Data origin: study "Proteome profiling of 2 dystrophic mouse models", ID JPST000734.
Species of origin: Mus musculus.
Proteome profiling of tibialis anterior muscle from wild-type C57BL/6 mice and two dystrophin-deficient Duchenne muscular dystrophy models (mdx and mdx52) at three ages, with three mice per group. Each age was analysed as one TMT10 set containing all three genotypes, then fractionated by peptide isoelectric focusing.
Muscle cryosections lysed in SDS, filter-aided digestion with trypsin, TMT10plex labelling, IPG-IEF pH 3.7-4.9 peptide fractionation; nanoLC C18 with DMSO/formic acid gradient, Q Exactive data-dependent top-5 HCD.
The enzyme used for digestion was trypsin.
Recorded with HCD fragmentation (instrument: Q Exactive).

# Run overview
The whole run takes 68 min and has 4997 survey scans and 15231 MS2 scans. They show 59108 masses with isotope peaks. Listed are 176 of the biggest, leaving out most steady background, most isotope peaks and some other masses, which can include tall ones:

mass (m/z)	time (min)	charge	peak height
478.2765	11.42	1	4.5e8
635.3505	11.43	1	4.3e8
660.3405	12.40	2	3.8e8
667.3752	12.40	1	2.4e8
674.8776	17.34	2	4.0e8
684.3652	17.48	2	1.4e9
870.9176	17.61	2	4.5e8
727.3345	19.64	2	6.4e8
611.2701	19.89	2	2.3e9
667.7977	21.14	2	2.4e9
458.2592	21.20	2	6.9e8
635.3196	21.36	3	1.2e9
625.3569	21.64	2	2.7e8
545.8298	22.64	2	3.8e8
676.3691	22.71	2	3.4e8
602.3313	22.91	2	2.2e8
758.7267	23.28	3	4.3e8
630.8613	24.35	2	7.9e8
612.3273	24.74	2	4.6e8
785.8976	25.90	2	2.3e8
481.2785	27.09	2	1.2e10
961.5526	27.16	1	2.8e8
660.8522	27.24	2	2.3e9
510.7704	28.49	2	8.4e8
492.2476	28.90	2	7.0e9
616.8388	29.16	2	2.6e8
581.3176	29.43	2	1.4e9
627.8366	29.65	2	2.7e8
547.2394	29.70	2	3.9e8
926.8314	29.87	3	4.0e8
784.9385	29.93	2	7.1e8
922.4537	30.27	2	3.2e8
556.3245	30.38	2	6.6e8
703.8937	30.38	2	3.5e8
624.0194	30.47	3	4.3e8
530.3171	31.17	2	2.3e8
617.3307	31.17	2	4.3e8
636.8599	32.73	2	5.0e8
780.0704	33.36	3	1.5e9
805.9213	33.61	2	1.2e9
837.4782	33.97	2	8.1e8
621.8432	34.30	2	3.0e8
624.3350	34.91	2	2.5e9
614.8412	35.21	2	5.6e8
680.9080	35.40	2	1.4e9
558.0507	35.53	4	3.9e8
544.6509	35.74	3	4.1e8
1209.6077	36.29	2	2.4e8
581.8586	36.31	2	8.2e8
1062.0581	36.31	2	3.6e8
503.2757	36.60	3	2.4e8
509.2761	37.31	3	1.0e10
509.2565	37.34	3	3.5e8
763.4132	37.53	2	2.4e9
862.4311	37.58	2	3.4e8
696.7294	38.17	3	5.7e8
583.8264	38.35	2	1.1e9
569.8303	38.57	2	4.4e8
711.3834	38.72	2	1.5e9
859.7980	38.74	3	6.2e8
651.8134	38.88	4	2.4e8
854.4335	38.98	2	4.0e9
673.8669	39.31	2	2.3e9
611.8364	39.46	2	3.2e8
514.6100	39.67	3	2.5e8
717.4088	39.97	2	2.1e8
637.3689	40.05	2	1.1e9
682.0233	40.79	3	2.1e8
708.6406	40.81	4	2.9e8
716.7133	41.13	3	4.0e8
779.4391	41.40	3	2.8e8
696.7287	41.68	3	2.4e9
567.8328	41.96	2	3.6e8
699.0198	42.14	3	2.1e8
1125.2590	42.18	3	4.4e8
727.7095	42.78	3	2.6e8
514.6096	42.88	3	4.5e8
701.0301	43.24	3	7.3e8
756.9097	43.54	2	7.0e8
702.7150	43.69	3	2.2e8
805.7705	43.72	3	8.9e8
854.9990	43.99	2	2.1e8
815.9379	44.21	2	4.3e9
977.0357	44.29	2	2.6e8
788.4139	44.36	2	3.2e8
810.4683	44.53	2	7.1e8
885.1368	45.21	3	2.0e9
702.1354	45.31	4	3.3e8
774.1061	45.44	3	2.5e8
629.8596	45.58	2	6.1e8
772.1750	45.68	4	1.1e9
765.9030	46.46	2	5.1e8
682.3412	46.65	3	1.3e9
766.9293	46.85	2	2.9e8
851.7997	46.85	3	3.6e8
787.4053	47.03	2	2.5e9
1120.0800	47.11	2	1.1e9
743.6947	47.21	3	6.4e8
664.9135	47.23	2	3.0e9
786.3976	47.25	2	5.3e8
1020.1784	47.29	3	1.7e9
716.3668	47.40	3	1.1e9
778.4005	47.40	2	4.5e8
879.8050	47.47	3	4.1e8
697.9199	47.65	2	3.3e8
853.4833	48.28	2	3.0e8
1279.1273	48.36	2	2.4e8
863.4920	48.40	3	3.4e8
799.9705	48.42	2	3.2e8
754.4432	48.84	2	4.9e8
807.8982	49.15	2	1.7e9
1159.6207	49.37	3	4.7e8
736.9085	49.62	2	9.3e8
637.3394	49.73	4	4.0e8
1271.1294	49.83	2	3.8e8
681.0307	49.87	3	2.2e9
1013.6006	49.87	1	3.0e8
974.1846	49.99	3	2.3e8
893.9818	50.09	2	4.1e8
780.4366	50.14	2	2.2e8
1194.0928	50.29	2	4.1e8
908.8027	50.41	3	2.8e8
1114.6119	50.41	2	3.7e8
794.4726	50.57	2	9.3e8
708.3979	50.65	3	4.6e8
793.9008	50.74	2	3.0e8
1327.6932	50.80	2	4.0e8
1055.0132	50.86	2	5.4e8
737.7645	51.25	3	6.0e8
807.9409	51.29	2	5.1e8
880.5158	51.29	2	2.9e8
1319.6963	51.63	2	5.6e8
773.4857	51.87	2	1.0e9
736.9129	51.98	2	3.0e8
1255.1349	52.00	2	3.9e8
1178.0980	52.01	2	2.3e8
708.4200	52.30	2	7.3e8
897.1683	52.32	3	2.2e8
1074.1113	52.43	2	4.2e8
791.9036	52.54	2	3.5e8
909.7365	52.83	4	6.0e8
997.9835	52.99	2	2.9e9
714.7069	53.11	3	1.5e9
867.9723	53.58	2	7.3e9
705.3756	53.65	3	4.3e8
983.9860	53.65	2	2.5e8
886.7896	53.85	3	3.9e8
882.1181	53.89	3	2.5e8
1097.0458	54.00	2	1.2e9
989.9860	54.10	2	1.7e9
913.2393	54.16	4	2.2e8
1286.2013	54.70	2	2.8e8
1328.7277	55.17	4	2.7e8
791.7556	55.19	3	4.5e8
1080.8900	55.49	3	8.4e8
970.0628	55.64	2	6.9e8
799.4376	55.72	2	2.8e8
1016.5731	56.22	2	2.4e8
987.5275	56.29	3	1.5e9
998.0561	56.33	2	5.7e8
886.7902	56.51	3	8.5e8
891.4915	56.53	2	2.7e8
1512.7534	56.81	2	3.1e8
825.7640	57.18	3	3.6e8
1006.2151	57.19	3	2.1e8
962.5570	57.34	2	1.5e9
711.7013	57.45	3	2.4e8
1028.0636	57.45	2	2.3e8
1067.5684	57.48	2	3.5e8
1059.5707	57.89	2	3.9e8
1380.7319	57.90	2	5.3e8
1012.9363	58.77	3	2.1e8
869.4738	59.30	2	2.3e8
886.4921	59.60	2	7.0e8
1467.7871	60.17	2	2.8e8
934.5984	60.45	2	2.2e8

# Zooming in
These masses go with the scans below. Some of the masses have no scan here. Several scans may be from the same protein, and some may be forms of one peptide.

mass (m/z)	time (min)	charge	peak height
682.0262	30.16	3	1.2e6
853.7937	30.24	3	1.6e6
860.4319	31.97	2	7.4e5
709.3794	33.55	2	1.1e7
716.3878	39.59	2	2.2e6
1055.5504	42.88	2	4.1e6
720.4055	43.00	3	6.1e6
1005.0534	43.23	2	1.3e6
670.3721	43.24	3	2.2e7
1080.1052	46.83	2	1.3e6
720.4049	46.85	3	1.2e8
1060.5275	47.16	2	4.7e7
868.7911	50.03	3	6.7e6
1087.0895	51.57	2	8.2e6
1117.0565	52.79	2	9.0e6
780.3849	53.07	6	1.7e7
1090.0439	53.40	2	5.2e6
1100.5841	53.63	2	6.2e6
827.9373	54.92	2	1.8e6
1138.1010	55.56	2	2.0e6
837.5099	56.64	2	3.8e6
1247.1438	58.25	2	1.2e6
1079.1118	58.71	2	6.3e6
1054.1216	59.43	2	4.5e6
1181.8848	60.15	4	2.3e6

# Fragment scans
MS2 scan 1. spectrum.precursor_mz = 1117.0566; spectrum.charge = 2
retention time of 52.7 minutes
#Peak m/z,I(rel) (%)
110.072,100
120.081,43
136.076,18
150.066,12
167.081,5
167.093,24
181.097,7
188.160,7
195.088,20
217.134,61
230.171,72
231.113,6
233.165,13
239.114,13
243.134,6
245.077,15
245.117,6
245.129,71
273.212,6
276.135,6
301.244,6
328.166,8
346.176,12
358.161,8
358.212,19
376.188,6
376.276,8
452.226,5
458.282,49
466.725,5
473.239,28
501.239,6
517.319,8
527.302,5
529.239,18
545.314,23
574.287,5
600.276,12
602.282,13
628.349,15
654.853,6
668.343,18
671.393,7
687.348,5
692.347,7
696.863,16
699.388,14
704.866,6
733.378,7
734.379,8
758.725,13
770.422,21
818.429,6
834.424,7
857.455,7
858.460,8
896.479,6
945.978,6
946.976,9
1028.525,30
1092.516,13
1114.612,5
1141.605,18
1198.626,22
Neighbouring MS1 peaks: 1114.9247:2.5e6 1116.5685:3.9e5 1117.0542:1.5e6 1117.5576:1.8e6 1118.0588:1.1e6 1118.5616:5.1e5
Fragment assignments: 110.072 = immonium H | 230.171 = whole tag | 458.282 = b1 | 120.081 = immonium F | 1028.525 = b8-CH4SO | 473.239 = internal PFLD | 545.314 = b2 | 1198.626 = b10-CH4SO | 770.422 = b5-CH4SO | 358.212 = internal PFL | 1141.605 = y10 | 628.349 = b3-CH4SO | 699.388 = b4-CH4SO | 602.282 = internal PFLDE | 1092.516 = b8 | 346.176 = internal TPF | 358.161 = y3-H2O | 517.319 = a2 | 858.460 = b6-CH4SO iso1 | 328.166 = internal TPF-H2O | 834.424 = b5 | 857.455 = b6-CH4SO | 692.347 = b3 | 733.378 = y6 | 243.134 = y2-H2O | 376.188 = internal FLD | 527.302 = b2-H2O
Candidates, best first: {"(tmt)-K(succ)SM(ox)AASGNLGHTPFLDEL": "40%"}

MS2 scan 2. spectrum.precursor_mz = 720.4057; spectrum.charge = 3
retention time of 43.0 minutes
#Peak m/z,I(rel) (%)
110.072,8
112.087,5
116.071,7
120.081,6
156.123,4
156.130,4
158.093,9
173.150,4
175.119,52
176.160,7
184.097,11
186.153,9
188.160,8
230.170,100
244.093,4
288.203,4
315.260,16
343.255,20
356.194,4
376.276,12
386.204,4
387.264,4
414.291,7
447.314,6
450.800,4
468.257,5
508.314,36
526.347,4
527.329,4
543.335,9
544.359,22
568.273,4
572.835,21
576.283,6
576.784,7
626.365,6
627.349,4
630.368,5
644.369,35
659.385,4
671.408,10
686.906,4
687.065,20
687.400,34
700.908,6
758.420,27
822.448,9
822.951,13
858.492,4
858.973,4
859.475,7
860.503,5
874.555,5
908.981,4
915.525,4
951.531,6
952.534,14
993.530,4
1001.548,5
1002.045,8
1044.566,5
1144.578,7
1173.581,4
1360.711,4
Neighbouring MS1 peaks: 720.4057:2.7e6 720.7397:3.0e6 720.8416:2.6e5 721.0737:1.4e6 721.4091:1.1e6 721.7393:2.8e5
Fragment assignments: 230.170 = whole tag | 175.119 = y1 | 508.314 = b5^2+ | 644.369 = y4 | 758.420 = b9^2+ | 572.835 = b6^2+ | 343.255 = b1 | 315.260 = a1 | 822.951 = b10^2+ iso1 | 822.448 = b10^2+ | 158.093 = y1-NH3 | 543.335 = b3 | 414.291 = b2 | 1144.578 = y8 | 626.365 = y4-H2O | 112.087 = immonium R-NH3 | 627.349 = y4-NH3 | 450.800 = b4^2+ | 908.981 = y12^2+ | 386.204 = y2-NH3
Candidates, best first: {"(tmt)-IAEK(tmt)DEEIEQLK(succ)R": "90%"}

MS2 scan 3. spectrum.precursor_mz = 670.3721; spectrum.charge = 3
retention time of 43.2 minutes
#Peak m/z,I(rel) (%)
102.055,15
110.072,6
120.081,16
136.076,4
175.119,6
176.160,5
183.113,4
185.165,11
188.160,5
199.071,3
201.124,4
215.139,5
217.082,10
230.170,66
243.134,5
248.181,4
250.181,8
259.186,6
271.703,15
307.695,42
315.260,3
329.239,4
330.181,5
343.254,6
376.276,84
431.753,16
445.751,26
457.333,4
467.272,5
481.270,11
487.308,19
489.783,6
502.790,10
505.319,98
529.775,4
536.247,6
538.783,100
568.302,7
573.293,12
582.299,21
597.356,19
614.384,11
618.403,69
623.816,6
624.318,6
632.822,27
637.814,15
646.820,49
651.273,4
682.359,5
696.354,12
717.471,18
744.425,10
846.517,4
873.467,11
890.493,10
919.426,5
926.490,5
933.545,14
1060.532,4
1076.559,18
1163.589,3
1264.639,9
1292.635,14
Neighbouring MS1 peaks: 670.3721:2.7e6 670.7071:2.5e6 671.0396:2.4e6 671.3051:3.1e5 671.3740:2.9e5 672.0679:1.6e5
Fragment assignments: 538.783 = b7^2+ | 505.319 = y2 | 376.276 = y1 | 618.403 = y3 | 230.170 = whole tag | 646.820 = b9^2+ | 307.695 = b3^2+ | 445.751 = b5^2+ | 582.299 = b8^2+ | 597.356 = b3-NH3 | 487.308 = y2-H2O | 1076.559 = b7 | 717.471 = y4 | 120.081 = immonium F | 102.055 = immonium E | 637.814 = b9-H2O^2+ | 1292.635 = b9 | 933.545 = y6 | 696.354 = b10^2+ | 573.293 = b8-H2O^2+ | 481.270 = b6^2+ | 614.384 = b3 | 873.467 = b5-NH3 | 744.425 = b4-NH3 | 890.493 = b5 | 217.082 = internal SE | 1264.639 = a9 | 250.181 = b2^2+ | 343.254 = b1 | 215.139 = internal IE-CO | 243.134 = internal IE | 467.272 = y6^2+ | 529.775 = b7-H2O^2+ | 846.517 = y5 | 315.260 = a1 | 199.071 = internal SE-H2O | 1163.589 = b8
Candidates, best first: {"(tmt)-LRDFEADSEVIEK(tmt)": "99%"}

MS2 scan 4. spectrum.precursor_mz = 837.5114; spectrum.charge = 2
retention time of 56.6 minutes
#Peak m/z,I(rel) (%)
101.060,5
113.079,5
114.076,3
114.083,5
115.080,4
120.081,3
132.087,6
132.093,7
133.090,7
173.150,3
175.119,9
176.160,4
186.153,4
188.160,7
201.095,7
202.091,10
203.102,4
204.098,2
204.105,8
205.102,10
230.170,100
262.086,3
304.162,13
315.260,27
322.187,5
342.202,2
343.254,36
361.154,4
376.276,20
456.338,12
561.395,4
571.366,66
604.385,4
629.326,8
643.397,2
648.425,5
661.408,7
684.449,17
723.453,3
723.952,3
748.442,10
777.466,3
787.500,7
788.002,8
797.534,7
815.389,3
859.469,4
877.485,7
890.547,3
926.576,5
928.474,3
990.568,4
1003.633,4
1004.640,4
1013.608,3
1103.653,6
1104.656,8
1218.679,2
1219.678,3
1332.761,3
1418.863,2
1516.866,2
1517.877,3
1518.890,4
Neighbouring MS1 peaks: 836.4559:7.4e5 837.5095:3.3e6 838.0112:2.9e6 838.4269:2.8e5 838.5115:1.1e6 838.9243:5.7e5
Fragment assignments: 230.170 = whole tag | 571.366 = b3 | 343.254 = b1 | 315.260 = a1 | 376.276 = y1 | 684.449 = b4 | 456.338 = b2 | 748.442 = y4 | 1104.656 = y7 iso1 | 877.485 = y5 | 797.534 = b5 | 661.408 = y3 | 1103.653 = y7 | 926.576 = b6 | 604.385 = y2 | 990.568 = y6 | 859.469 = y5-H2O | 1219.678 = y8 iso1 | 1013.608 = b7 | 1218.679 = y8 | 643.397 = y3-H2O | 342.202 = internal LDL
Candidates, best first: {"(tmt)-ILDLIESGK(succ)K(tmt)": "90%"}

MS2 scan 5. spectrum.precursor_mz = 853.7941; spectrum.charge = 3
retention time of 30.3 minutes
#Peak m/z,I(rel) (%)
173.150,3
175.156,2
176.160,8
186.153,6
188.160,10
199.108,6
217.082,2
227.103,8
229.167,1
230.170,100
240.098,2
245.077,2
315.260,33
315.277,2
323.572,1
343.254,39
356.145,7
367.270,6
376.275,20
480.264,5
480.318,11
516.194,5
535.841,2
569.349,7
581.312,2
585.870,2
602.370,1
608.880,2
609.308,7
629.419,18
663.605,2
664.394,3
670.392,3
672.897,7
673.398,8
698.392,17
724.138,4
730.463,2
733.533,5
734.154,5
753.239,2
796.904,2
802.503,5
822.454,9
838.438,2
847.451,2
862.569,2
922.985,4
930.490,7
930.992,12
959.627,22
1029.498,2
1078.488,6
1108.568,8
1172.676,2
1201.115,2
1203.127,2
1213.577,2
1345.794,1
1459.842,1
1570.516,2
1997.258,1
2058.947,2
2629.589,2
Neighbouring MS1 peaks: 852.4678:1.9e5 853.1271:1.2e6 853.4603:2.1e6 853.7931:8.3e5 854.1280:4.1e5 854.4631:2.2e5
Fragment assignments: 230.170 = whole tag | 343.254 = b1 | 315.260 = a1 | 959.627 = y4 | 376.275 = y1 | 698.392 = b4 | 930.992 = y12^2+ iso1 | 480.318 = y4^2+ | 673.398 = y7^2+ iso1 | 569.349 = b3 | 930.490 = y12^2+ | 356.145 = internal PEE | 672.897 = y7^2+ | 367.270 = y2^2+ | 516.194 = internal PSSED | 733.533 = y2 | 670.392 = a4 | 847.451 = parent-NH3^3+ | 1213.577 = b9 | 862.569 = y3
Candidates, best first: {"(tmt)-LPEEPSSEDEQQPEK(tmt)K(tmt) as its M+2 isotope": "99%"}

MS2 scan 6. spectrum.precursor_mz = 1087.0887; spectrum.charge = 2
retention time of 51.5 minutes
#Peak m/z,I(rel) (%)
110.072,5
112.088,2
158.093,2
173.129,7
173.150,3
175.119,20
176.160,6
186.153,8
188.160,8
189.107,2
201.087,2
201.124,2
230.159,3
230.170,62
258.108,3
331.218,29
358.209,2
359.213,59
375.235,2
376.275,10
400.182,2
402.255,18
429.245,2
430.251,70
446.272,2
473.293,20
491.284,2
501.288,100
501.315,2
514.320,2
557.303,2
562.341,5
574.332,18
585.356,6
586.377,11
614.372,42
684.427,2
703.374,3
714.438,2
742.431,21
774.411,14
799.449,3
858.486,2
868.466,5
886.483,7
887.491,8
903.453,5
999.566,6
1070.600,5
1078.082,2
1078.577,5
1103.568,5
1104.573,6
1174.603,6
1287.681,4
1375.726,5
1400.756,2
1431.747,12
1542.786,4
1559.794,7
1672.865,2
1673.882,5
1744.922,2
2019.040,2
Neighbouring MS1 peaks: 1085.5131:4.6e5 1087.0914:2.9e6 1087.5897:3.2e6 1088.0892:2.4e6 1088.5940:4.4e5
Fragment assignments: 501.288 = b3 | 430.251 = b2 | 230.170 = whole tag | 359.213 = b1 | 614.372 = b4 | 331.218 = a1 | 742.431 = b5 | 175.119 = y1 | 473.293 = a3 | 402.255 = a2 | 574.332 = y5 | 774.411 = y7 | 1431.747 = y14 | 586.377 = a4 | 887.491 = b7 iso1 | 1559.794 = y15 | 886.483 = b7 | 173.129 = internal SL-CO | 1104.573 = y10 iso1 | 1174.603 = y11 | 999.566 = b8 | 1070.600 = b9 | 1103.568 = y10 | 903.453 = y8 | 1078.577 = parent-NH3^2+ | 868.466 = b7-H2O | 1287.681 = y12 | 1542.786 = y15-NH3 | 799.449 = b6 | 258.108 = internal EQ | 703.374 = y6 | 446.272 = y4 | 858.486 = a7 | 358.209 = y3-NH3 | 201.124 = internal SL | 1078.082 = parent-H2O^2+ | 158.093 = y1-NH3 | 714.438 = a5 | 429.245 = y4-NH3 | 557.303 = y5-NH3 | 375.235 = y3 | 112.088 = immonium R-NH3 | 201.087 = internal EA | 400.182 = internal AEQA
Candidates, best first: {"(tmt)-EAAIQGSLASLEAEQASIR": "99%"}

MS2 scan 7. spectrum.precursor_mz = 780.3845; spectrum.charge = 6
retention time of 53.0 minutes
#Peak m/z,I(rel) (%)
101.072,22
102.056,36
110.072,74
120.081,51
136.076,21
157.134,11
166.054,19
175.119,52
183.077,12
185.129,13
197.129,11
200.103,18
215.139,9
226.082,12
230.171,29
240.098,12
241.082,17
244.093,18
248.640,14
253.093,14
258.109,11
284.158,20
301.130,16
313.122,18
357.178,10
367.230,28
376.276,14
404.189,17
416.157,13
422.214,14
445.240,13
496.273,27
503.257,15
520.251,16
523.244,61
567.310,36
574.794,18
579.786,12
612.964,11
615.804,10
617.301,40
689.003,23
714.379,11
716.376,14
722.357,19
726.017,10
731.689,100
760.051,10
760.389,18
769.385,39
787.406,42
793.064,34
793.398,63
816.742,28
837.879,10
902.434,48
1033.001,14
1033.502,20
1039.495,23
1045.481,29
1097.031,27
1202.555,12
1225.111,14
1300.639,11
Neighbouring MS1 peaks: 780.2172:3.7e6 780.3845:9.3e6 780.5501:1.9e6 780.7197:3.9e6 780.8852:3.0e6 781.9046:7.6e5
Fragment assignments: 731.689 = b17^3+ | 110.072 = immonium H | 793.398 = b19^3+ iso1 | 523.244 = b7^2+ | 175.119 = y1 | 120.081 = immonium F | 902.434 = y8 | 787.406 = y7 | 617.301 = y5 | 769.385 = b18^3+ | 567.310 = b3 | 102.056 = immonium E | 793.064 = b19^3+ | 1045.481 = b7 | 230.171 = whole tag | 367.230 = b1 | 816.742 = b20^3+ | 1097.031 = b17^2+ | 496.273 = b2 | 689.003 = b16^3+ | 1039.495 = y9 | 101.072 = immonium Q | 136.076 = immonium Y | 284.158 = b3^2+ | 1033.502 = b16^2+ iso1 | 244.093 = internal QD | 200.103 = internal AQ | 404.189 = y3 | 301.130 = internal YH | 520.251 = y9^2+ | 503.257 = y4 | 716.376 = y6 | 422.214 = b5^2+ | 253.093 = internal HD | 1033.001 = b16^2+ | 248.640 = b2^2+ | 185.129 = internal LA | 416.157 = internal DYH | 240.098 = internal EQ-H2O | 1202.555 = y10 | 579.786 = b8^2+ | 714.379 = b4 | 612.964 = b14^3+ | 258.109 = internal EQ | 157.134 = internal LA-CO | 1300.639 = b10 | 357.178 = internal VEQ
Candidates, best first: {"(tmt)-HEAFESDLAAHQDRVEQIAAIAQELNELDYHDAVNVNDR as its M+2 isotope": "85%", "(tmt)-HEAFESDLAAHQDRVEQIAAIAQELN(deam)ELDYHDAVNVNDR as its M+1 isotope": "10%"}
Deamidation and a 13C precursor both add about 1 Da.

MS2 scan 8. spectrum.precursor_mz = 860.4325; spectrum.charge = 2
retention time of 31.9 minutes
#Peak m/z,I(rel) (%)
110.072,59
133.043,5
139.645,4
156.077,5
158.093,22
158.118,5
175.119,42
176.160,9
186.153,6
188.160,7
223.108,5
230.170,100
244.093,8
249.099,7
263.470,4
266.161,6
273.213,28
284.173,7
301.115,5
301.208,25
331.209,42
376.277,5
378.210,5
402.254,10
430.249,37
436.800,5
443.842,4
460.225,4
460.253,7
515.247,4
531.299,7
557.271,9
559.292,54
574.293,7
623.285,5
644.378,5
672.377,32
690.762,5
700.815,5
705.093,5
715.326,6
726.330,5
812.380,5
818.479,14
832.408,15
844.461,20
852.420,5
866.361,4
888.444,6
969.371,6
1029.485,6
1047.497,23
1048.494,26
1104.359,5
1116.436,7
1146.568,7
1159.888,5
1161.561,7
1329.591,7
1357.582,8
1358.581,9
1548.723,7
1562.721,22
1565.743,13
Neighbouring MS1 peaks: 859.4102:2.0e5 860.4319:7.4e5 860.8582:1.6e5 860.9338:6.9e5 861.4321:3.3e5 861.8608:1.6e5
Fragment assignments: 230.170 = whole tag | 559.292 = b3 | 331.209 = y3 | 175.119 = y1 | 430.249 = b2 | 672.377 = b4 | 273.213 = a1 | 1048.494 = y9 | 301.208 = b1 | 1047.497 = b7 | 158.093 = y1-NH3 | 832.408 = b5 | 402.254 = a2 | 557.271 = y5-NH3 | 244.093 = internal NE | 1146.568 = b8 | 531.299 = a3 | 574.293 = y5 | 1161.561 = y10 | 460.253 = y4 | 888.444 = y8 | 1029.485 = b7-H2O | 133.043 = immonium C(cam) | 644.378 = a4 | 301.115 = internal NEG
Candidates, best first: {"(tmt)-AEELC(cam)SQVNEGVR": "99%"}

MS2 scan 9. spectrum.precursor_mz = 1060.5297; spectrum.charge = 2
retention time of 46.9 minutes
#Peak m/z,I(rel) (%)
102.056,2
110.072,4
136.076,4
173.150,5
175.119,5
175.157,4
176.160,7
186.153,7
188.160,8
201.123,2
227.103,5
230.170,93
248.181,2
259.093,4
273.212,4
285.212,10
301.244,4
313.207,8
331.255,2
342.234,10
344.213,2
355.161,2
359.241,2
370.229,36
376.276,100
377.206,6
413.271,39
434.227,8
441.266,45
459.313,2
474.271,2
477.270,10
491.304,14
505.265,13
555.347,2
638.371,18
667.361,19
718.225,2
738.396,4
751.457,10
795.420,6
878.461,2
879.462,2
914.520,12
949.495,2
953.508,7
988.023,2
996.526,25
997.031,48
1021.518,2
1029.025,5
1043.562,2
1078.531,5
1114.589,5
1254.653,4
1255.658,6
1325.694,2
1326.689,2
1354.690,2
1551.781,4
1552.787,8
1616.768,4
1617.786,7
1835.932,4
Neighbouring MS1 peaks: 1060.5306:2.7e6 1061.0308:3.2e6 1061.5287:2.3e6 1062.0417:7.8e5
Fragment assignments: 376.276 = y1 | 230.170 = whole tag | 441.266 = b3-CH4SO | 370.229 = b2-CH4SO | 667.361 = b5-CH4SO | 638.371 = y3 | 491.304 = y2 | 505.265 = b3 | 914.520 = y5 | 751.457 = y4 | 477.270 = a3 | 434.227 = b2 | 1255.658 = y9-CH4SO iso1 | 377.206 = b1 | 795.420 = b7-CH4SO | 1114.589 = y7 | 738.396 = b6-CH4SO | 136.076 = immonium Y | 1254.653 = y9-CH4SO | 1551.781 = y12-CH4SO | 1326.689 = y10-CH4SO iso1 | 1043.562 = y6 | 1325.694 = y10-CH4SO | 102.056 = immonium E | 355.161 = internal GAPE | 474.271 = y2-NH3
Candidates, best first: {"(tmt)-M(ox)GAPEAGM(ox)AEYLFDK(tmt)": "99%"}

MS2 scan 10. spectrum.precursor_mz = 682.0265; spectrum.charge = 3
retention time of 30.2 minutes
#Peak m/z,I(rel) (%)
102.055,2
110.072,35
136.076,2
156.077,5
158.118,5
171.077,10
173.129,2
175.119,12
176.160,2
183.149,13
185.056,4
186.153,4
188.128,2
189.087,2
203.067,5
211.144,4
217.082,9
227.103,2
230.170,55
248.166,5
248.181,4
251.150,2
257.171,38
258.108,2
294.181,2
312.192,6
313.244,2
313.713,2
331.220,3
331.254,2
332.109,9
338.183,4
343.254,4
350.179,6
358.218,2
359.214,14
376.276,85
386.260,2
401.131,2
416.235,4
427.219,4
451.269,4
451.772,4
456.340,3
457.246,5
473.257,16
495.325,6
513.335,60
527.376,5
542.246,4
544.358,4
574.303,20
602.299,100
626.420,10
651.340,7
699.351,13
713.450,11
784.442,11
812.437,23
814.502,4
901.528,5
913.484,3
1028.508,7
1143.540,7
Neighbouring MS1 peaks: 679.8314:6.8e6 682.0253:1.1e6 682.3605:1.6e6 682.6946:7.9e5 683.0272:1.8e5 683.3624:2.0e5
Fragment assignments: 602.299 = b4 | 376.276 = y1 | 513.335 = y2 | 230.170 = whole tag | 257.171 = y2^2+ | 110.072 = immonium H | 812.437 = b6 | 574.303 = a4 | 473.257 = b3 | 359.214 = b1 | 183.149 = internal PI-CO | 699.351 = b5 | 713.450 = y4 | 784.442 = a6 | 171.077 = internal ST-H2O | 626.420 = y3 | 332.109 = internal TDD | 217.082 = internal TD | 1143.540 = b9 | 1028.508 = b8 | 312.192 = internal PIT | 495.325 = y2-H2O | 203.067 = internal DS | 901.528 = y6 | 211.144 = internal PI | 416.235 = b2 | 542.246 = internal PITDD | 185.056 = internal DS-H2O | 427.219 = internal PITD | 451.772 = y6^2+ iso1 | 451.269 = y6^2+ | 338.183 = internal SLH | 814.502 = y5 | 913.484 = b7 | 331.220 = a1 | 294.181 = internal PIT-H2O | 189.087 = internal ST | 102.055 = immonium E | 313.713 = y3^2+ | 251.150 = internal LH | 227.103 = internal EP
Candidates, best first: {"(tmt)-EGGEPITDDSTSLHK(tmt)": "99%"}

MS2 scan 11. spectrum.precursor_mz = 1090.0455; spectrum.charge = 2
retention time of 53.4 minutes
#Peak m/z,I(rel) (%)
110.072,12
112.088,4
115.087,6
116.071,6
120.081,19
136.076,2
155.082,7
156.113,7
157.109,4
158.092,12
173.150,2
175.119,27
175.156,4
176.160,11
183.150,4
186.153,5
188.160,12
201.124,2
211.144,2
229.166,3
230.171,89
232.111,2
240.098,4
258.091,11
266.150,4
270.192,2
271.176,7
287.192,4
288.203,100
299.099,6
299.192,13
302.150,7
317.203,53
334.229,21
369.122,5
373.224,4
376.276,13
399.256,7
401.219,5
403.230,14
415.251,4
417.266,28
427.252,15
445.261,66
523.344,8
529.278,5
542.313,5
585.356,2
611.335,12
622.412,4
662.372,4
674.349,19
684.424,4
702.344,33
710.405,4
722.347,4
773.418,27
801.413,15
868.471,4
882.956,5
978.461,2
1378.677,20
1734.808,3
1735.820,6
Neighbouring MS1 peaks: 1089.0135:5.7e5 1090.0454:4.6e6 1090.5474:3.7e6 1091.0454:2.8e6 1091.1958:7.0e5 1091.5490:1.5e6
Fragment assignments: 288.203 = y2 | 230.171 = whole tag | 445.261 = b2 | 317.203 = b1 | 702.344 = b4 | 417.266 = a2 | 175.119 = y1 | 773.418 = a5 | 1378.677 = y12 | 120.081 = immonium F | 674.349 = a4 | 427.252 = b2-H2O | 801.413 = b5 | 403.230 = y3 | 158.092 = y1-NH3 | 258.091 = internal PC(cam) | 155.082 = internal PG | 302.150 = internal PGF | 271.176 = y2-NH3 | 401.219 = internal VPGF | 529.278 = internal PGFVQ | 542.313 = b3 | 157.109 = y1-H2O | 112.088 = immonium R-NH3 | 722.347 = y6 | 978.461 = y8 | 270.192 = y2-H2O
Candidates, best first: {"(tmt)-SQPC(cam)VPGFVQQGFDDLR": "99%"}

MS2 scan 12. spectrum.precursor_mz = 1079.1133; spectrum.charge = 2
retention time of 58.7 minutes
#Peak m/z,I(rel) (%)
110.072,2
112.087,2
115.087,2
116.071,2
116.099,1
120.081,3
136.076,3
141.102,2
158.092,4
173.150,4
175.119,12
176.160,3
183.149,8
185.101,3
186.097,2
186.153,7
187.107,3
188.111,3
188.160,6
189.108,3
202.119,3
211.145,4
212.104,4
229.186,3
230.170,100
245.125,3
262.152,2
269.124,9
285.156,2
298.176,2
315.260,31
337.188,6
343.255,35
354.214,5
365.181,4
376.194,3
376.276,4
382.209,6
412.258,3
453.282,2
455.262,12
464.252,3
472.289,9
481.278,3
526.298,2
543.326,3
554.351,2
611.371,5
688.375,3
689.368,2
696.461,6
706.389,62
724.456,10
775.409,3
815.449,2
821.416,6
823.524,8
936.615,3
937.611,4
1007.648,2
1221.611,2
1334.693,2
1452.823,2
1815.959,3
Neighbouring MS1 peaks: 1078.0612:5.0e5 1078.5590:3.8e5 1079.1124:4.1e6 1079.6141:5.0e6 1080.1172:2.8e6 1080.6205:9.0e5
Fragment assignments: 230.170 = whole tag | 706.389 = y6 | 343.255 = b1 | 315.260 = a1 | 175.119 = y1 | 455.262 = y4-NH3 | 724.456 = b5 | 472.289 = y4 | 269.124 = internal PNG | 823.524 = b6 | 183.149 = internal PL-CO | 382.209 = internal PNGL | 696.461 = a5 | 821.416 = y7 | 611.371 = b4 | 211.145 = internal PL | 212.104 = internal PN | 937.611 = b7 iso1 | 158.092 = y1-NH3 | 543.326 = y5 | 936.615 = b7 | 688.375 = y6-H2O | 481.278 = internal PNGLV | 245.125 = y2-NH3 | 136.076 = immonium Y | 689.368 = y6-NH3 | 298.176 = internal PLS | 554.351 = b3 | 1221.611 = y11 | 262.152 = y2 | 1007.648 = b8 | 285.156 = internal NGL | 1334.693 = y12 | 112.087 = immonium R-NH3 | 526.298 = y5-NH3
Candidates, best first: {"(tmt)-LPNGLVIASLEN(deam)YAPLSR": "99%"}

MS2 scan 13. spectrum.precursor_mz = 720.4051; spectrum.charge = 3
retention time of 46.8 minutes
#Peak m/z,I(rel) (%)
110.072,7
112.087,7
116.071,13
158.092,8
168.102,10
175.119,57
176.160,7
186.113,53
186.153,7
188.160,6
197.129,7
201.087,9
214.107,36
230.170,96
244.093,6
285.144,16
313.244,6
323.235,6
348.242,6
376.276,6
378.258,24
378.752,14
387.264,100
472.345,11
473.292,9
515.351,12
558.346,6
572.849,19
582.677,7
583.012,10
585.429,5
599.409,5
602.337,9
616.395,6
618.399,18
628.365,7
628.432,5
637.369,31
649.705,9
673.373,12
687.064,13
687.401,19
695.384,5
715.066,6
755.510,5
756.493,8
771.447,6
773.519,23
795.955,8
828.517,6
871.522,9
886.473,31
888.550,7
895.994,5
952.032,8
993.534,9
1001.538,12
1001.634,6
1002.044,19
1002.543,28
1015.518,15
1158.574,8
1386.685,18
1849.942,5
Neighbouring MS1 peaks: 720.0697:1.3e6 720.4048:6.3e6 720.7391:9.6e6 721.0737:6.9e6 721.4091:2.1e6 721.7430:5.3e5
Fragment assignments: 387.264 = y4^2+ | 230.170 = whole tag | 175.119 = y1 | 886.473 = b5 | 637.369 = y8^2+ | 773.519 = y4 | 572.849 = y7^2+ | 1386.685 = b9 | 1015.518 = b6 | 378.752 = y4-NH3^2+ | 515.351 = y2-NH3 | 158.092 = y1-NH3 | 756.493 = y4-NH3 | 628.365 = y8-H2O^2+ | 112.087 = immonium R-NH3 | 771.447 = b4 | 323.235 = y3^2+ | 628.432 = y3-NH3 | 755.510 = y4-H2O | 599.409 = internal QLK(tmt)
Candidates, best first: {"(tmt)-IAEK(succ)DEEIEQLK(tmt)R": "90%"}

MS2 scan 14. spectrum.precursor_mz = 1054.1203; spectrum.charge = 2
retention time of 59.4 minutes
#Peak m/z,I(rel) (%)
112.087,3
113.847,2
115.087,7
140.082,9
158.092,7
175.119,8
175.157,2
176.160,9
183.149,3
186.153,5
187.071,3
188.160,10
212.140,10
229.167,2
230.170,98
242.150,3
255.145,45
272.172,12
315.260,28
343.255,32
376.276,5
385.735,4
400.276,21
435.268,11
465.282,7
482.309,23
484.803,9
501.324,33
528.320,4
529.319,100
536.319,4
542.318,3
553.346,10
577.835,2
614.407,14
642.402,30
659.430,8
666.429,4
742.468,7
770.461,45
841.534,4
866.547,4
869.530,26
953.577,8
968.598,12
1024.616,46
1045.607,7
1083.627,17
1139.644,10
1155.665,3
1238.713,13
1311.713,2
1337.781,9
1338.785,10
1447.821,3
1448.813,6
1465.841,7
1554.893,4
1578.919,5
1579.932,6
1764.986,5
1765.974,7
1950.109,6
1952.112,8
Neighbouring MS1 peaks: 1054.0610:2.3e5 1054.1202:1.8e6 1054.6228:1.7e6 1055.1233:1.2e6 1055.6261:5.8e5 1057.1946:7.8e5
Fragment assignments: 529.319 = b3 | 230.170 = whole tag | 1024.616 = y10 | 770.461 = b5 | 255.145 = y2-NH3 | 501.324 = a3 | 343.255 = b1 | 642.402 = b4 | 315.260 = a1 | 869.530 = b6 | 482.309 = y4 | 400.276 = b2 | 1083.627 = b8 | 614.407 = a4 | 1238.713 = y12 | 272.172 = y2 | 968.598 = b7 | 1338.785 = y13 iso1 | 553.346 = y5 | 1139.644 = y11 | 1337.781 = y13 | 175.119 = y1 | 953.577 = y9 | 1045.607 = parent-NH3^2+ | 1465.841 = y14 | 158.092 = y1-NH3 | 742.468 = a5 | 465.282 = y4-NH3 | 1765.974 = y17 iso1 | 1579.932 = y15 iso1 | 1448.813 = y14-NH3 | 1764.986 = y17 | 1578.919 = y15 | 666.429 = y6 | 866.547 = y8 | 841.534 = a6 | 536.319 = y5-NH3 | 1554.893 = b13 | 242.150 = internal IQ | 187.071 = internal GE | 112.087 = immonium R-NH3 | 1447.821 = y14-H2O
Candidates, best first: {"(tmt)-LGEIQVVDASSLLAPLPR": "99%"}

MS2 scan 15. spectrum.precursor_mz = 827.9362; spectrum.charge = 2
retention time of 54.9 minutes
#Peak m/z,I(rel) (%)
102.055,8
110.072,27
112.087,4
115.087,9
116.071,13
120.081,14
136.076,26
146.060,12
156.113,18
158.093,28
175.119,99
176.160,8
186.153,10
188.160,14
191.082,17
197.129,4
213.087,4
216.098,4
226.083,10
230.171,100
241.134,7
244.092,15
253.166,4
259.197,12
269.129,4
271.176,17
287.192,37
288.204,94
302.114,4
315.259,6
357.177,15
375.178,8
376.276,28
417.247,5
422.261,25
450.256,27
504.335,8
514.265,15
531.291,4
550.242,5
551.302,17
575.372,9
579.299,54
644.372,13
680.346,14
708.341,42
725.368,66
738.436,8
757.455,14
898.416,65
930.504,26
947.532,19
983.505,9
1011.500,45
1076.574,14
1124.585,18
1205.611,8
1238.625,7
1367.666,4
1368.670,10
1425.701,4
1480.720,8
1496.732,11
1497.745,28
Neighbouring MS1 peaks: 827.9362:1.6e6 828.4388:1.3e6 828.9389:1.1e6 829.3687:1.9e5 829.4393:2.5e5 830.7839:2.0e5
Fragment assignments: 230.171 = whole tag | 175.119 = y1 | 288.204 = y2 | 898.416 = b5 | 579.299 = b3 | 1011.500 = b6 | 708.341 = b4 | 287.192 = b1 | 158.093 = y1-NH3 | 450.256 = b2 | 136.076 = immonium Y | 930.504 = y7-NH3 | 422.261 = a2 | 947.532 = y7 | 1124.585 = b7 | 271.176 = y2-NH3 | 551.302 = a3 | 244.092 = internal NE | 357.177 = internal LNE | 514.265 = y4-NH3 | 680.346 = a4 | 757.455 = y6 | 1076.574 = y8 | 644.372 = y5 | 259.197 = a1 | 1368.670 = y10 | 226.083 = internal NE-H2O | 983.505 = a6 | 102.055 = immonium E | 1205.611 = y9 | 1238.625 = b8 | 417.247 = y3 | 112.087 = immonium R-NH3 | 216.098 = internal NE-CO | 1367.666 = b9 | 531.291 = y4
Candidates, best first: {"(tmt)-GYEEW(kyn)LLNEIR": "90%"}

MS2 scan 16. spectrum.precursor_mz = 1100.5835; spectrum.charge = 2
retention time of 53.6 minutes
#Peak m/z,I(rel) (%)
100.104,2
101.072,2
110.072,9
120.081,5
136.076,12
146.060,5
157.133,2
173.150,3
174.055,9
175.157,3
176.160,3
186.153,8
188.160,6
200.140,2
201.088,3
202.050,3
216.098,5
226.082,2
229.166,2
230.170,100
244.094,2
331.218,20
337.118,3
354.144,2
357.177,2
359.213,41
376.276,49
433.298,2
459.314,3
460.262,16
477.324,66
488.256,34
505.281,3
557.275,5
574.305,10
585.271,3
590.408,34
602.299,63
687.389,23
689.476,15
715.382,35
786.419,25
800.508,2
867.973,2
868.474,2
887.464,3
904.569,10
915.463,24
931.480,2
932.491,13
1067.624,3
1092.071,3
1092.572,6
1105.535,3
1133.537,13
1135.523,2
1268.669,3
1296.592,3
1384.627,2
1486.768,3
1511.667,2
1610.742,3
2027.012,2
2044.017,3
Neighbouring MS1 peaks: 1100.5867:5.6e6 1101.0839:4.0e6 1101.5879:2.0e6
Fragment assignments: 230.170 = whole tag | 477.324 = y2 | 602.299 = b3 | 376.276 = y1 | 359.213 = b1 | 715.382 = b4 | 590.408 = y3 | 488.256 = b2 | 786.419 = b5 | 915.463 = b6 | 687.389 = a4 | 331.218 = a1 | 460.262 = a2 | 689.476 = y4 | 1133.537 = b7 | 136.076 = immonium Y | 574.305 = a3 | 904.569 = y6 | 1092.572 = parent-NH3^2+ iso1 | 216.098 = internal SQ | 887.464 = a6 | 1296.592 = b8 | 1067.624 = y7 | 1610.742 = b11 | 1092.071 = parent-NH3^2+ | 1105.535 = a7 | 585.271 = b3-NH3 | 201.088 = internal AE | 459.314 = y2-H2O | 1268.669 = y8-NH3 | 101.072 = immonium Q | 357.177 = internal ENL | 226.082 = internal EN-H2O | 244.094 = internal EN | 800.508 = y5-NH3
Candidates, best first: {"(tmt)-EENLAEW(diox)YSQVITK(tmt)": "90%"}

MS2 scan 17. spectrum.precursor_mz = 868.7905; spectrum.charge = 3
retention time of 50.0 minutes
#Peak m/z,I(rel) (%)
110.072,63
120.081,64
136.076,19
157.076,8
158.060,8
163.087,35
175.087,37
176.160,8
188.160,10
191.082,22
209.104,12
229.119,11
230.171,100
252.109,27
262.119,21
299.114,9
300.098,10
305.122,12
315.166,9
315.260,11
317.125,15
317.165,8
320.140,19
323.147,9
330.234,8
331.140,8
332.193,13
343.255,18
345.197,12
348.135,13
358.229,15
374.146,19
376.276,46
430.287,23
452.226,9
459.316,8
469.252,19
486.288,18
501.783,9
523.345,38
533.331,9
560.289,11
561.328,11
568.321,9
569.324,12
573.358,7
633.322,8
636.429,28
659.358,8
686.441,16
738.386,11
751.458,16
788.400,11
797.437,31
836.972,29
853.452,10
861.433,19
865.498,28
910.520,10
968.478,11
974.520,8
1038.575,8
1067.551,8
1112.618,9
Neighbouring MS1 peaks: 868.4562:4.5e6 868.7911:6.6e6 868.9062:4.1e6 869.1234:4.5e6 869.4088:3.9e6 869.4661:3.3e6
Fragment assignments: 230.171 = whole tag | 120.081 = immonium F | 110.072 = immonium H | 376.276 = y1 | 523.345 = y2 | 797.437 = b5-CH4SO | 636.429 = y3 | 865.498 = y5 | 861.433 = b5 | 486.288 = b2 | 751.458 = y4 | 358.229 = b1 | 569.324 = b3-CH4SO | 910.520 = b6-CH4SO | 501.783 = y6^2+ | 323.147 = internal AHN | 1038.575 = b7-CH4SO | 633.322 = b3 | 974.520 = b6 | 330.234 = a1
Candidates, best first: {"(tmt)-QQM(ox)LDIQAEIDAHNDIFK(tmt) as its M+1 isotope": "98%"}

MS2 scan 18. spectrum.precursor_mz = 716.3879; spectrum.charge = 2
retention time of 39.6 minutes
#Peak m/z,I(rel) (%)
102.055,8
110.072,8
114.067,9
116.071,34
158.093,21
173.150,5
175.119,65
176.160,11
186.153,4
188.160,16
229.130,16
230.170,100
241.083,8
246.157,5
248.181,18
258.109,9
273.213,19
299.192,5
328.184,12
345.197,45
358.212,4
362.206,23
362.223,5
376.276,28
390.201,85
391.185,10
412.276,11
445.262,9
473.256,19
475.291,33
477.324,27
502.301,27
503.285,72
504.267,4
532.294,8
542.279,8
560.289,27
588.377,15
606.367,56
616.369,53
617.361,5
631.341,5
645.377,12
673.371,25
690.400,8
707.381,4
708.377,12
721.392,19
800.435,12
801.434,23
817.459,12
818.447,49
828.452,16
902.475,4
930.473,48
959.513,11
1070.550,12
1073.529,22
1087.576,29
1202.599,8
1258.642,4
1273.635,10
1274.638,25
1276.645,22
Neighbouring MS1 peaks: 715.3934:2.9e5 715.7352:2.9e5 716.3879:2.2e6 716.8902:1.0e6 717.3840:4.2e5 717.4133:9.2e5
Fragment assignments: 230.170 = whole tag | 175.119 = y1 | 930.473 = b6 | 345.197 = b1 | 1087.576 = y9 | 560.289 = b3 | 502.301 = y4 | 673.371 = b4 | 801.434 = b5 | 1073.529 = b7 | 158.093 = y1-NH3 | 473.256 = b2 | 229.130 = y2-NH3 | 328.184 = internal E(me)LA | 1070.550 = y9-NH3 | 645.377 = a4 | 959.513 = y8 | 445.262 = a2 | 102.055 = immonium E | 532.294 = a3 | 542.279 = b3-H2O | 631.341 = y5 | 246.157 = y2 | 902.475 = a6 | 707.381 = parent-H2O^2+
Candidates, best first: {"(tmt)-DQSLQEE(me)LAR": "90%"}

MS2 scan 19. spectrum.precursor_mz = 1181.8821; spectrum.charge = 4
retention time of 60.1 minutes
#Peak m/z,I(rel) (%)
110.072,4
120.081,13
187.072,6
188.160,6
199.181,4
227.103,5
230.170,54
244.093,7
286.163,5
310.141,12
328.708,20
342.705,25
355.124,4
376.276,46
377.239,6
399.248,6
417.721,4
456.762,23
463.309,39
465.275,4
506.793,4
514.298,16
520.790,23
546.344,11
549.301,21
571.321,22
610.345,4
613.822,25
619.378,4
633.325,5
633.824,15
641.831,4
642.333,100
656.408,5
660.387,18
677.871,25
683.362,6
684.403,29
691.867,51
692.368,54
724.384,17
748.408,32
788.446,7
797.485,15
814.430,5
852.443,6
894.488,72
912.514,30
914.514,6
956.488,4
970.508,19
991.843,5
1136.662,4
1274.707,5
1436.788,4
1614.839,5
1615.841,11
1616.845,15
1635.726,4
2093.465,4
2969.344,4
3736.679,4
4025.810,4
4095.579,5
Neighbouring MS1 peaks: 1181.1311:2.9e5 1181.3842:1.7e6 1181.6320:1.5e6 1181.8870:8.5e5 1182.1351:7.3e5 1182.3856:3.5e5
Fragment assignments: 642.333 = b10^2+ | 692.368 = b11^2+ iso1 | 230.170 = whole tag | 691.867 = b11^2+ | 376.276 = y1 | 463.309 = y2 | 748.408 = b12^2+ | 912.514 = b6 | 684.403 = b4 | 342.705 = b4^2+ | 613.822 = b9^2+ | 520.790 = b7^2+ | 456.762 = b6^2+ | 571.321 = b3 | 549.301 = b8^2+ | 660.387 = y4-CH4SO | 724.384 = y4 | 514.298 = b2 | 633.824 = b10-NH3^2+ | 797.485 = b5 | 120.081 = immonium F | 546.344 = y3-CH4SO | 788.446 = y5-CH4SO | 244.093 = internal DQ | 187.072 = internal GE | 399.248 = b5^2+ | 852.443 = y5 | 377.239 = b1 | 227.103 = internal EP | 656.408 = a4 | 633.325 = b10-H2O^2+ | 286.163 = b3^2+ | 417.721 = y5-H2O^2+ | 610.345 = y3 | 110.072 = immonium H
Candidates, best first: {"(tmt)-FHGILDQGEGVLIIFDEPPVDK(tmt)TYEAALETIQNM(ox)SK(tmt) as its M+3 isotope": "90%"}

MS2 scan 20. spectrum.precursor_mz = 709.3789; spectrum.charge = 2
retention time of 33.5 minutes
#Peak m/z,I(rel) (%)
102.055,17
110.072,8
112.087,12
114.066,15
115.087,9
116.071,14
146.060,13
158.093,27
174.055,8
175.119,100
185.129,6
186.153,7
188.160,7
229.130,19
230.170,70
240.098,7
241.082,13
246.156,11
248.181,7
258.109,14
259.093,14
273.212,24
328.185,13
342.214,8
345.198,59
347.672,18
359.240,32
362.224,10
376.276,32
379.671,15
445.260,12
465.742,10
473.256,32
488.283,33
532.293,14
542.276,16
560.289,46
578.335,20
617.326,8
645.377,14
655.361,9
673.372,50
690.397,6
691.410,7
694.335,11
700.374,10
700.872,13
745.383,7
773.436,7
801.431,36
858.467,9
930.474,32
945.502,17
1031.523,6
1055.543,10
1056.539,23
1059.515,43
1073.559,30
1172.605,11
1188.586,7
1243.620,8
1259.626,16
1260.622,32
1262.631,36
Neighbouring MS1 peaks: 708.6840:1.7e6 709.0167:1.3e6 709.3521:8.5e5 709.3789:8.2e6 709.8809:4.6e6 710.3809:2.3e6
Relative to scan 18, this peptide measures about 14.02 Da lighter. Recurring here: that scan's b1, b2, b3, b4, b5, b6, y1 and y2. Shifted by that mass: that scan's b7 to 1059.515, y4 to 488.283, y5 to 617.326, y8 to 945.502, y9 to 1073.559.
Fragment assignments: 175.119 = y1 | 230.170 = whole tag | 345.198 = b1 | 673.372 = b4 | 560.289 = b3 | 1059.515 = b7 | 801.431 = b5 | 488.283 = y4 | 359.240 = y3 | 930.474 = b6 | 473.256 = b2 | 1073.559 = y9 | 158.093 = y1-NH3 | 1056.539 = y9-NH3 | 229.130 = y2-NH3 | 945.502 = y8 | 102.055 = immonium E | 542.276 = b3-H2O | 645.377 = a4 | 258.109 = internal QE | 259.093 = internal EE | 532.293 = a3 | 241.082 = internal EE-H2O | 700.872 = parent-H2O^2+ iso1 | 112.087 = immonium R-NH3 | 445.260 = a2 | 246.156 = y2 | 1172.605 = b8 | 1055.543 = y9-H2O | 700.374 = parent-H2O^2+ | 858.467 = y7 | 655.361 = b4-H2O | 617.326 = y5 | 342.214 = y3-NH3 | 773.436 = a5 | 240.098 = internal QE-H2O | 745.383 = y6 | 1031.523 = a7 | 185.129 = internal LA
Candidates, best first: {"(tmt)-DQSLQEELAR": "99%"}

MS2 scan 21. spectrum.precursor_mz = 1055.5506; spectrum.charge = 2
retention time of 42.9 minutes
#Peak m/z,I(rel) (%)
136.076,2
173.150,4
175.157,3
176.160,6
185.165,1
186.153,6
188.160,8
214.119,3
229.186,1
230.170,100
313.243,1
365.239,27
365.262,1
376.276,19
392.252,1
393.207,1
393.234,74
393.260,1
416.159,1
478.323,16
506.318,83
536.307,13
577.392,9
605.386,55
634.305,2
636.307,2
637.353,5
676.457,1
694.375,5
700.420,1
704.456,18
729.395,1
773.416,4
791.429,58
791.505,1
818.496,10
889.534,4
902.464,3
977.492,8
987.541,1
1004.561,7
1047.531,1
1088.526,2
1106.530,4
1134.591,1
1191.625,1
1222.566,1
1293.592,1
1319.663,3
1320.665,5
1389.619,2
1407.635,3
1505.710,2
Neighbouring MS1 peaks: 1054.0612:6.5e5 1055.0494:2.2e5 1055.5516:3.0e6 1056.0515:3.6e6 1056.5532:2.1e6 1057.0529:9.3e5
Fragment assignments: 230.170 = whole tag | 506.318 = b2 | 393.234 = b1 | 791.429 = y5 | 605.386 = b3 | 365.239 = a1 | 376.276 = y1 | 704.456 = b4 | 478.323 = a2 | 536.307 = y2 | 818.496 = b5 | 577.392 = a3 | 977.492 = y7 | 1004.561 = b7 | 637.353 = y3 | 694.375 = y4 | 1320.665 = b10 iso1 | 773.416 = y5-H2O | 889.534 = b6 | 1106.530 = y8 | 1319.663 = b10 | 902.464 = y6-H2O | 214.119 = internal VN | 1389.619 = y11-NH3 | 1505.710 = y12 | 136.076 = immonium Y | 1088.526 = y8-H2O | 676.457 = a4 | 987.541 = b7-NH3 | 416.159 = internal PGTC(cam)
Candidates, best first: {"(tmt)-YLVVNADEGEPGTC(cam)K(tmt)": "99%"}

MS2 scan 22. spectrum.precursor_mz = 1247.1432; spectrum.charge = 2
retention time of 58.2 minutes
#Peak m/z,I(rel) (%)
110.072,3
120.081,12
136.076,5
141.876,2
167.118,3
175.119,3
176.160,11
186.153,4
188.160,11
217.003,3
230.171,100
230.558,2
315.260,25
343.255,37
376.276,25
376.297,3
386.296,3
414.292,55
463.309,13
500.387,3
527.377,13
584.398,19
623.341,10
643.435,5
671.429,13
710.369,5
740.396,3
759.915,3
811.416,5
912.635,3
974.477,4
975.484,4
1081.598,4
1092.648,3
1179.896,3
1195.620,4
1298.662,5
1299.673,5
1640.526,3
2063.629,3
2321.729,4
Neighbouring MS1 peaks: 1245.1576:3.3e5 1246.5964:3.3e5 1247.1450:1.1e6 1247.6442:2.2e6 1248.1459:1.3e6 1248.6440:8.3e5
Fragment assignments: 230.171 = whole tag | 414.292 = b2 | 343.255 = b1 | 315.260 = a1 | 376.276 = y1 | 584.398 = b4 | 463.309 = y2 | 671.429 = b5 | 527.377 = b3 | 120.081 = immonium F | 623.341 = y3 | 710.369 = y4 | 1299.673 = y10 iso1 | 136.076 = immonium Y | 643.435 = a5 | 1298.662 = y10 | 811.416 = y5 | 975.484 = y6 iso1 | 1195.620 = b9 | 974.477 = y6 | 386.296 = a2
Candidates, best first: {"(tmt)-LALGSFFDDGPGIYTSC(cam)SK(tmt)": "99%"}

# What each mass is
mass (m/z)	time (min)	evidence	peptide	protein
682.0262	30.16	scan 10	(tmt)-EGGEPITDDSTSLHK(tmt)	Fyco1
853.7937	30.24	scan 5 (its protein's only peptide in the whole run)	(tmt)-LPEEPSSEDEQQPEK(tmt)K(tmt) as its M+2 isotope	Itsn1 (rests on one peptide)
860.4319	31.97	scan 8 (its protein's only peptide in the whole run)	(tmt)-AEELC(cam)SQVNEGVR	Itsn1 (or a close relative) (rests on one peptide)
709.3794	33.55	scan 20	(tmt)-DQSLQEELAR	Actn2
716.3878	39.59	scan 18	(tmt)-DQSLQEE(me)LAR	Actn2
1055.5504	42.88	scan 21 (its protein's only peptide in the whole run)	(tmt)-YLVVNADEGEPGTC(cam)K(tmt)	Ndufv1 (rests on one peptide)
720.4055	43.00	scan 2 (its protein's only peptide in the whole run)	(tmt)-IAEK(tmt)DEEIEQLK(succ)R	Myh3 (rests on one peptide)
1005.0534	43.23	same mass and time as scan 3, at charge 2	(tmt)-LRDFEADSEVIEK(tmt)	Utrn
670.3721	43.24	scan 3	(tmt)-LRDFEADSEVIEK(tmt)	Utrn
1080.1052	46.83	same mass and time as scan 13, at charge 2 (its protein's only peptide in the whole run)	(tmt)-IAEK(succ)DEEIEQLK(tmt)R	Myh3 (rests on one peptide)
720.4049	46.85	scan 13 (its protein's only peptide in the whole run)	(tmt)-IAEK(succ)DEEIEQLK(tmt)R	Myh3 (rests on one peptide)
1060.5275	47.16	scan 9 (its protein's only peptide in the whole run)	(tmt)-M(ox)GAPEAGM(ox)AEYLFDK(tmt)	Fth1 (rests on one peptide)
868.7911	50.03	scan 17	(tmt)-QQM(ox)LDIQAEIDAHNDIFK(tmt) as its M+1 isotope	Utrn
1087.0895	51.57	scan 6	(tmt)-EAAIQGSLASLEAEQASIR	Fyco1
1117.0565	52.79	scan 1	(tmt)-K(succ)SM(ox)AASGNLGHTPFLDEL (only a guess)	Uqcrc2, if the peptide is right
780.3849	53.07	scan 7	(tmt)-HEAFESDLAAHQDRVEQIAAIAQELNELDYHDAVNVNDR as its M+2 isotope	Actn2
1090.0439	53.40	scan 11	(tmt)-SQPC(cam)VPGFVQQGFDDLR	Utrn
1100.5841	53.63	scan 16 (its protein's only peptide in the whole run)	(tmt)-EENLAEW(diox)YSQVITK(tmt)	Eprs1 (rests on one peptide)
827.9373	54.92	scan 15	(tmt)-GYEEW(kyn)LLNEIR	Actn2 (or a close relative)
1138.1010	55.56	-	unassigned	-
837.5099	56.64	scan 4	(tmt)-ILDLIESGK(succ)K(tmt)	Aldh1a1
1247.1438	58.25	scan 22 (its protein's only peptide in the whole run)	(tmt)-LALGSFFDDGPGIYTSC(cam)SK(tmt)	Iqcj-Schip1 (or a close relative) (rests on one peptide)
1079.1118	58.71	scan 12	(tmt)-LPNGLVIASLEN(deam)YAPLSR	Uqcrc2
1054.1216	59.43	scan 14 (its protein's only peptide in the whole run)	(tmt)-LGEIQVVDASSLLAPLPR	Engase (rests on one peptide)
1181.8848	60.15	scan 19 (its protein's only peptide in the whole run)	(tmt)-FHGILDQGEGVLIIFDEPPVDK(tmt)TYEAALETIQNM(ox)SK(tmt) as its M+3 isotope	Psmd11 (rests on one peptide)

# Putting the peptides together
- Scans 3, 11 and 17: 3 peptides of Utrophin (Utrn, E9Q6R7). These scans cover residues 867-883, 1018-1030 and 2488-2505 of its 3430 residues.
- Scans 5 and 8: 2 peptides of Intersectin-1 (Itsn1, Q9Z0R4). These scans cover residues 329-344 and 1406-1418 of its 1714 residues. 1 of the peptides could also come from a close relative.
- Scans 6 and 10: 2 peptides of FYVE and coiled-coil domain-containing protein 1 (Fyco1, Q8VDC1). These scans cover residues 30-44 and 617-635 of its 1437 residues.
- Scans 7, 15, 18 and 20: 3 peptides of Alpha-actinin-2 (Actn2, Q9JI91). These scans cover residues 384-394, 444-482 and 622-631 of its 894 residues. 1 of the peptides could also come from a close relative.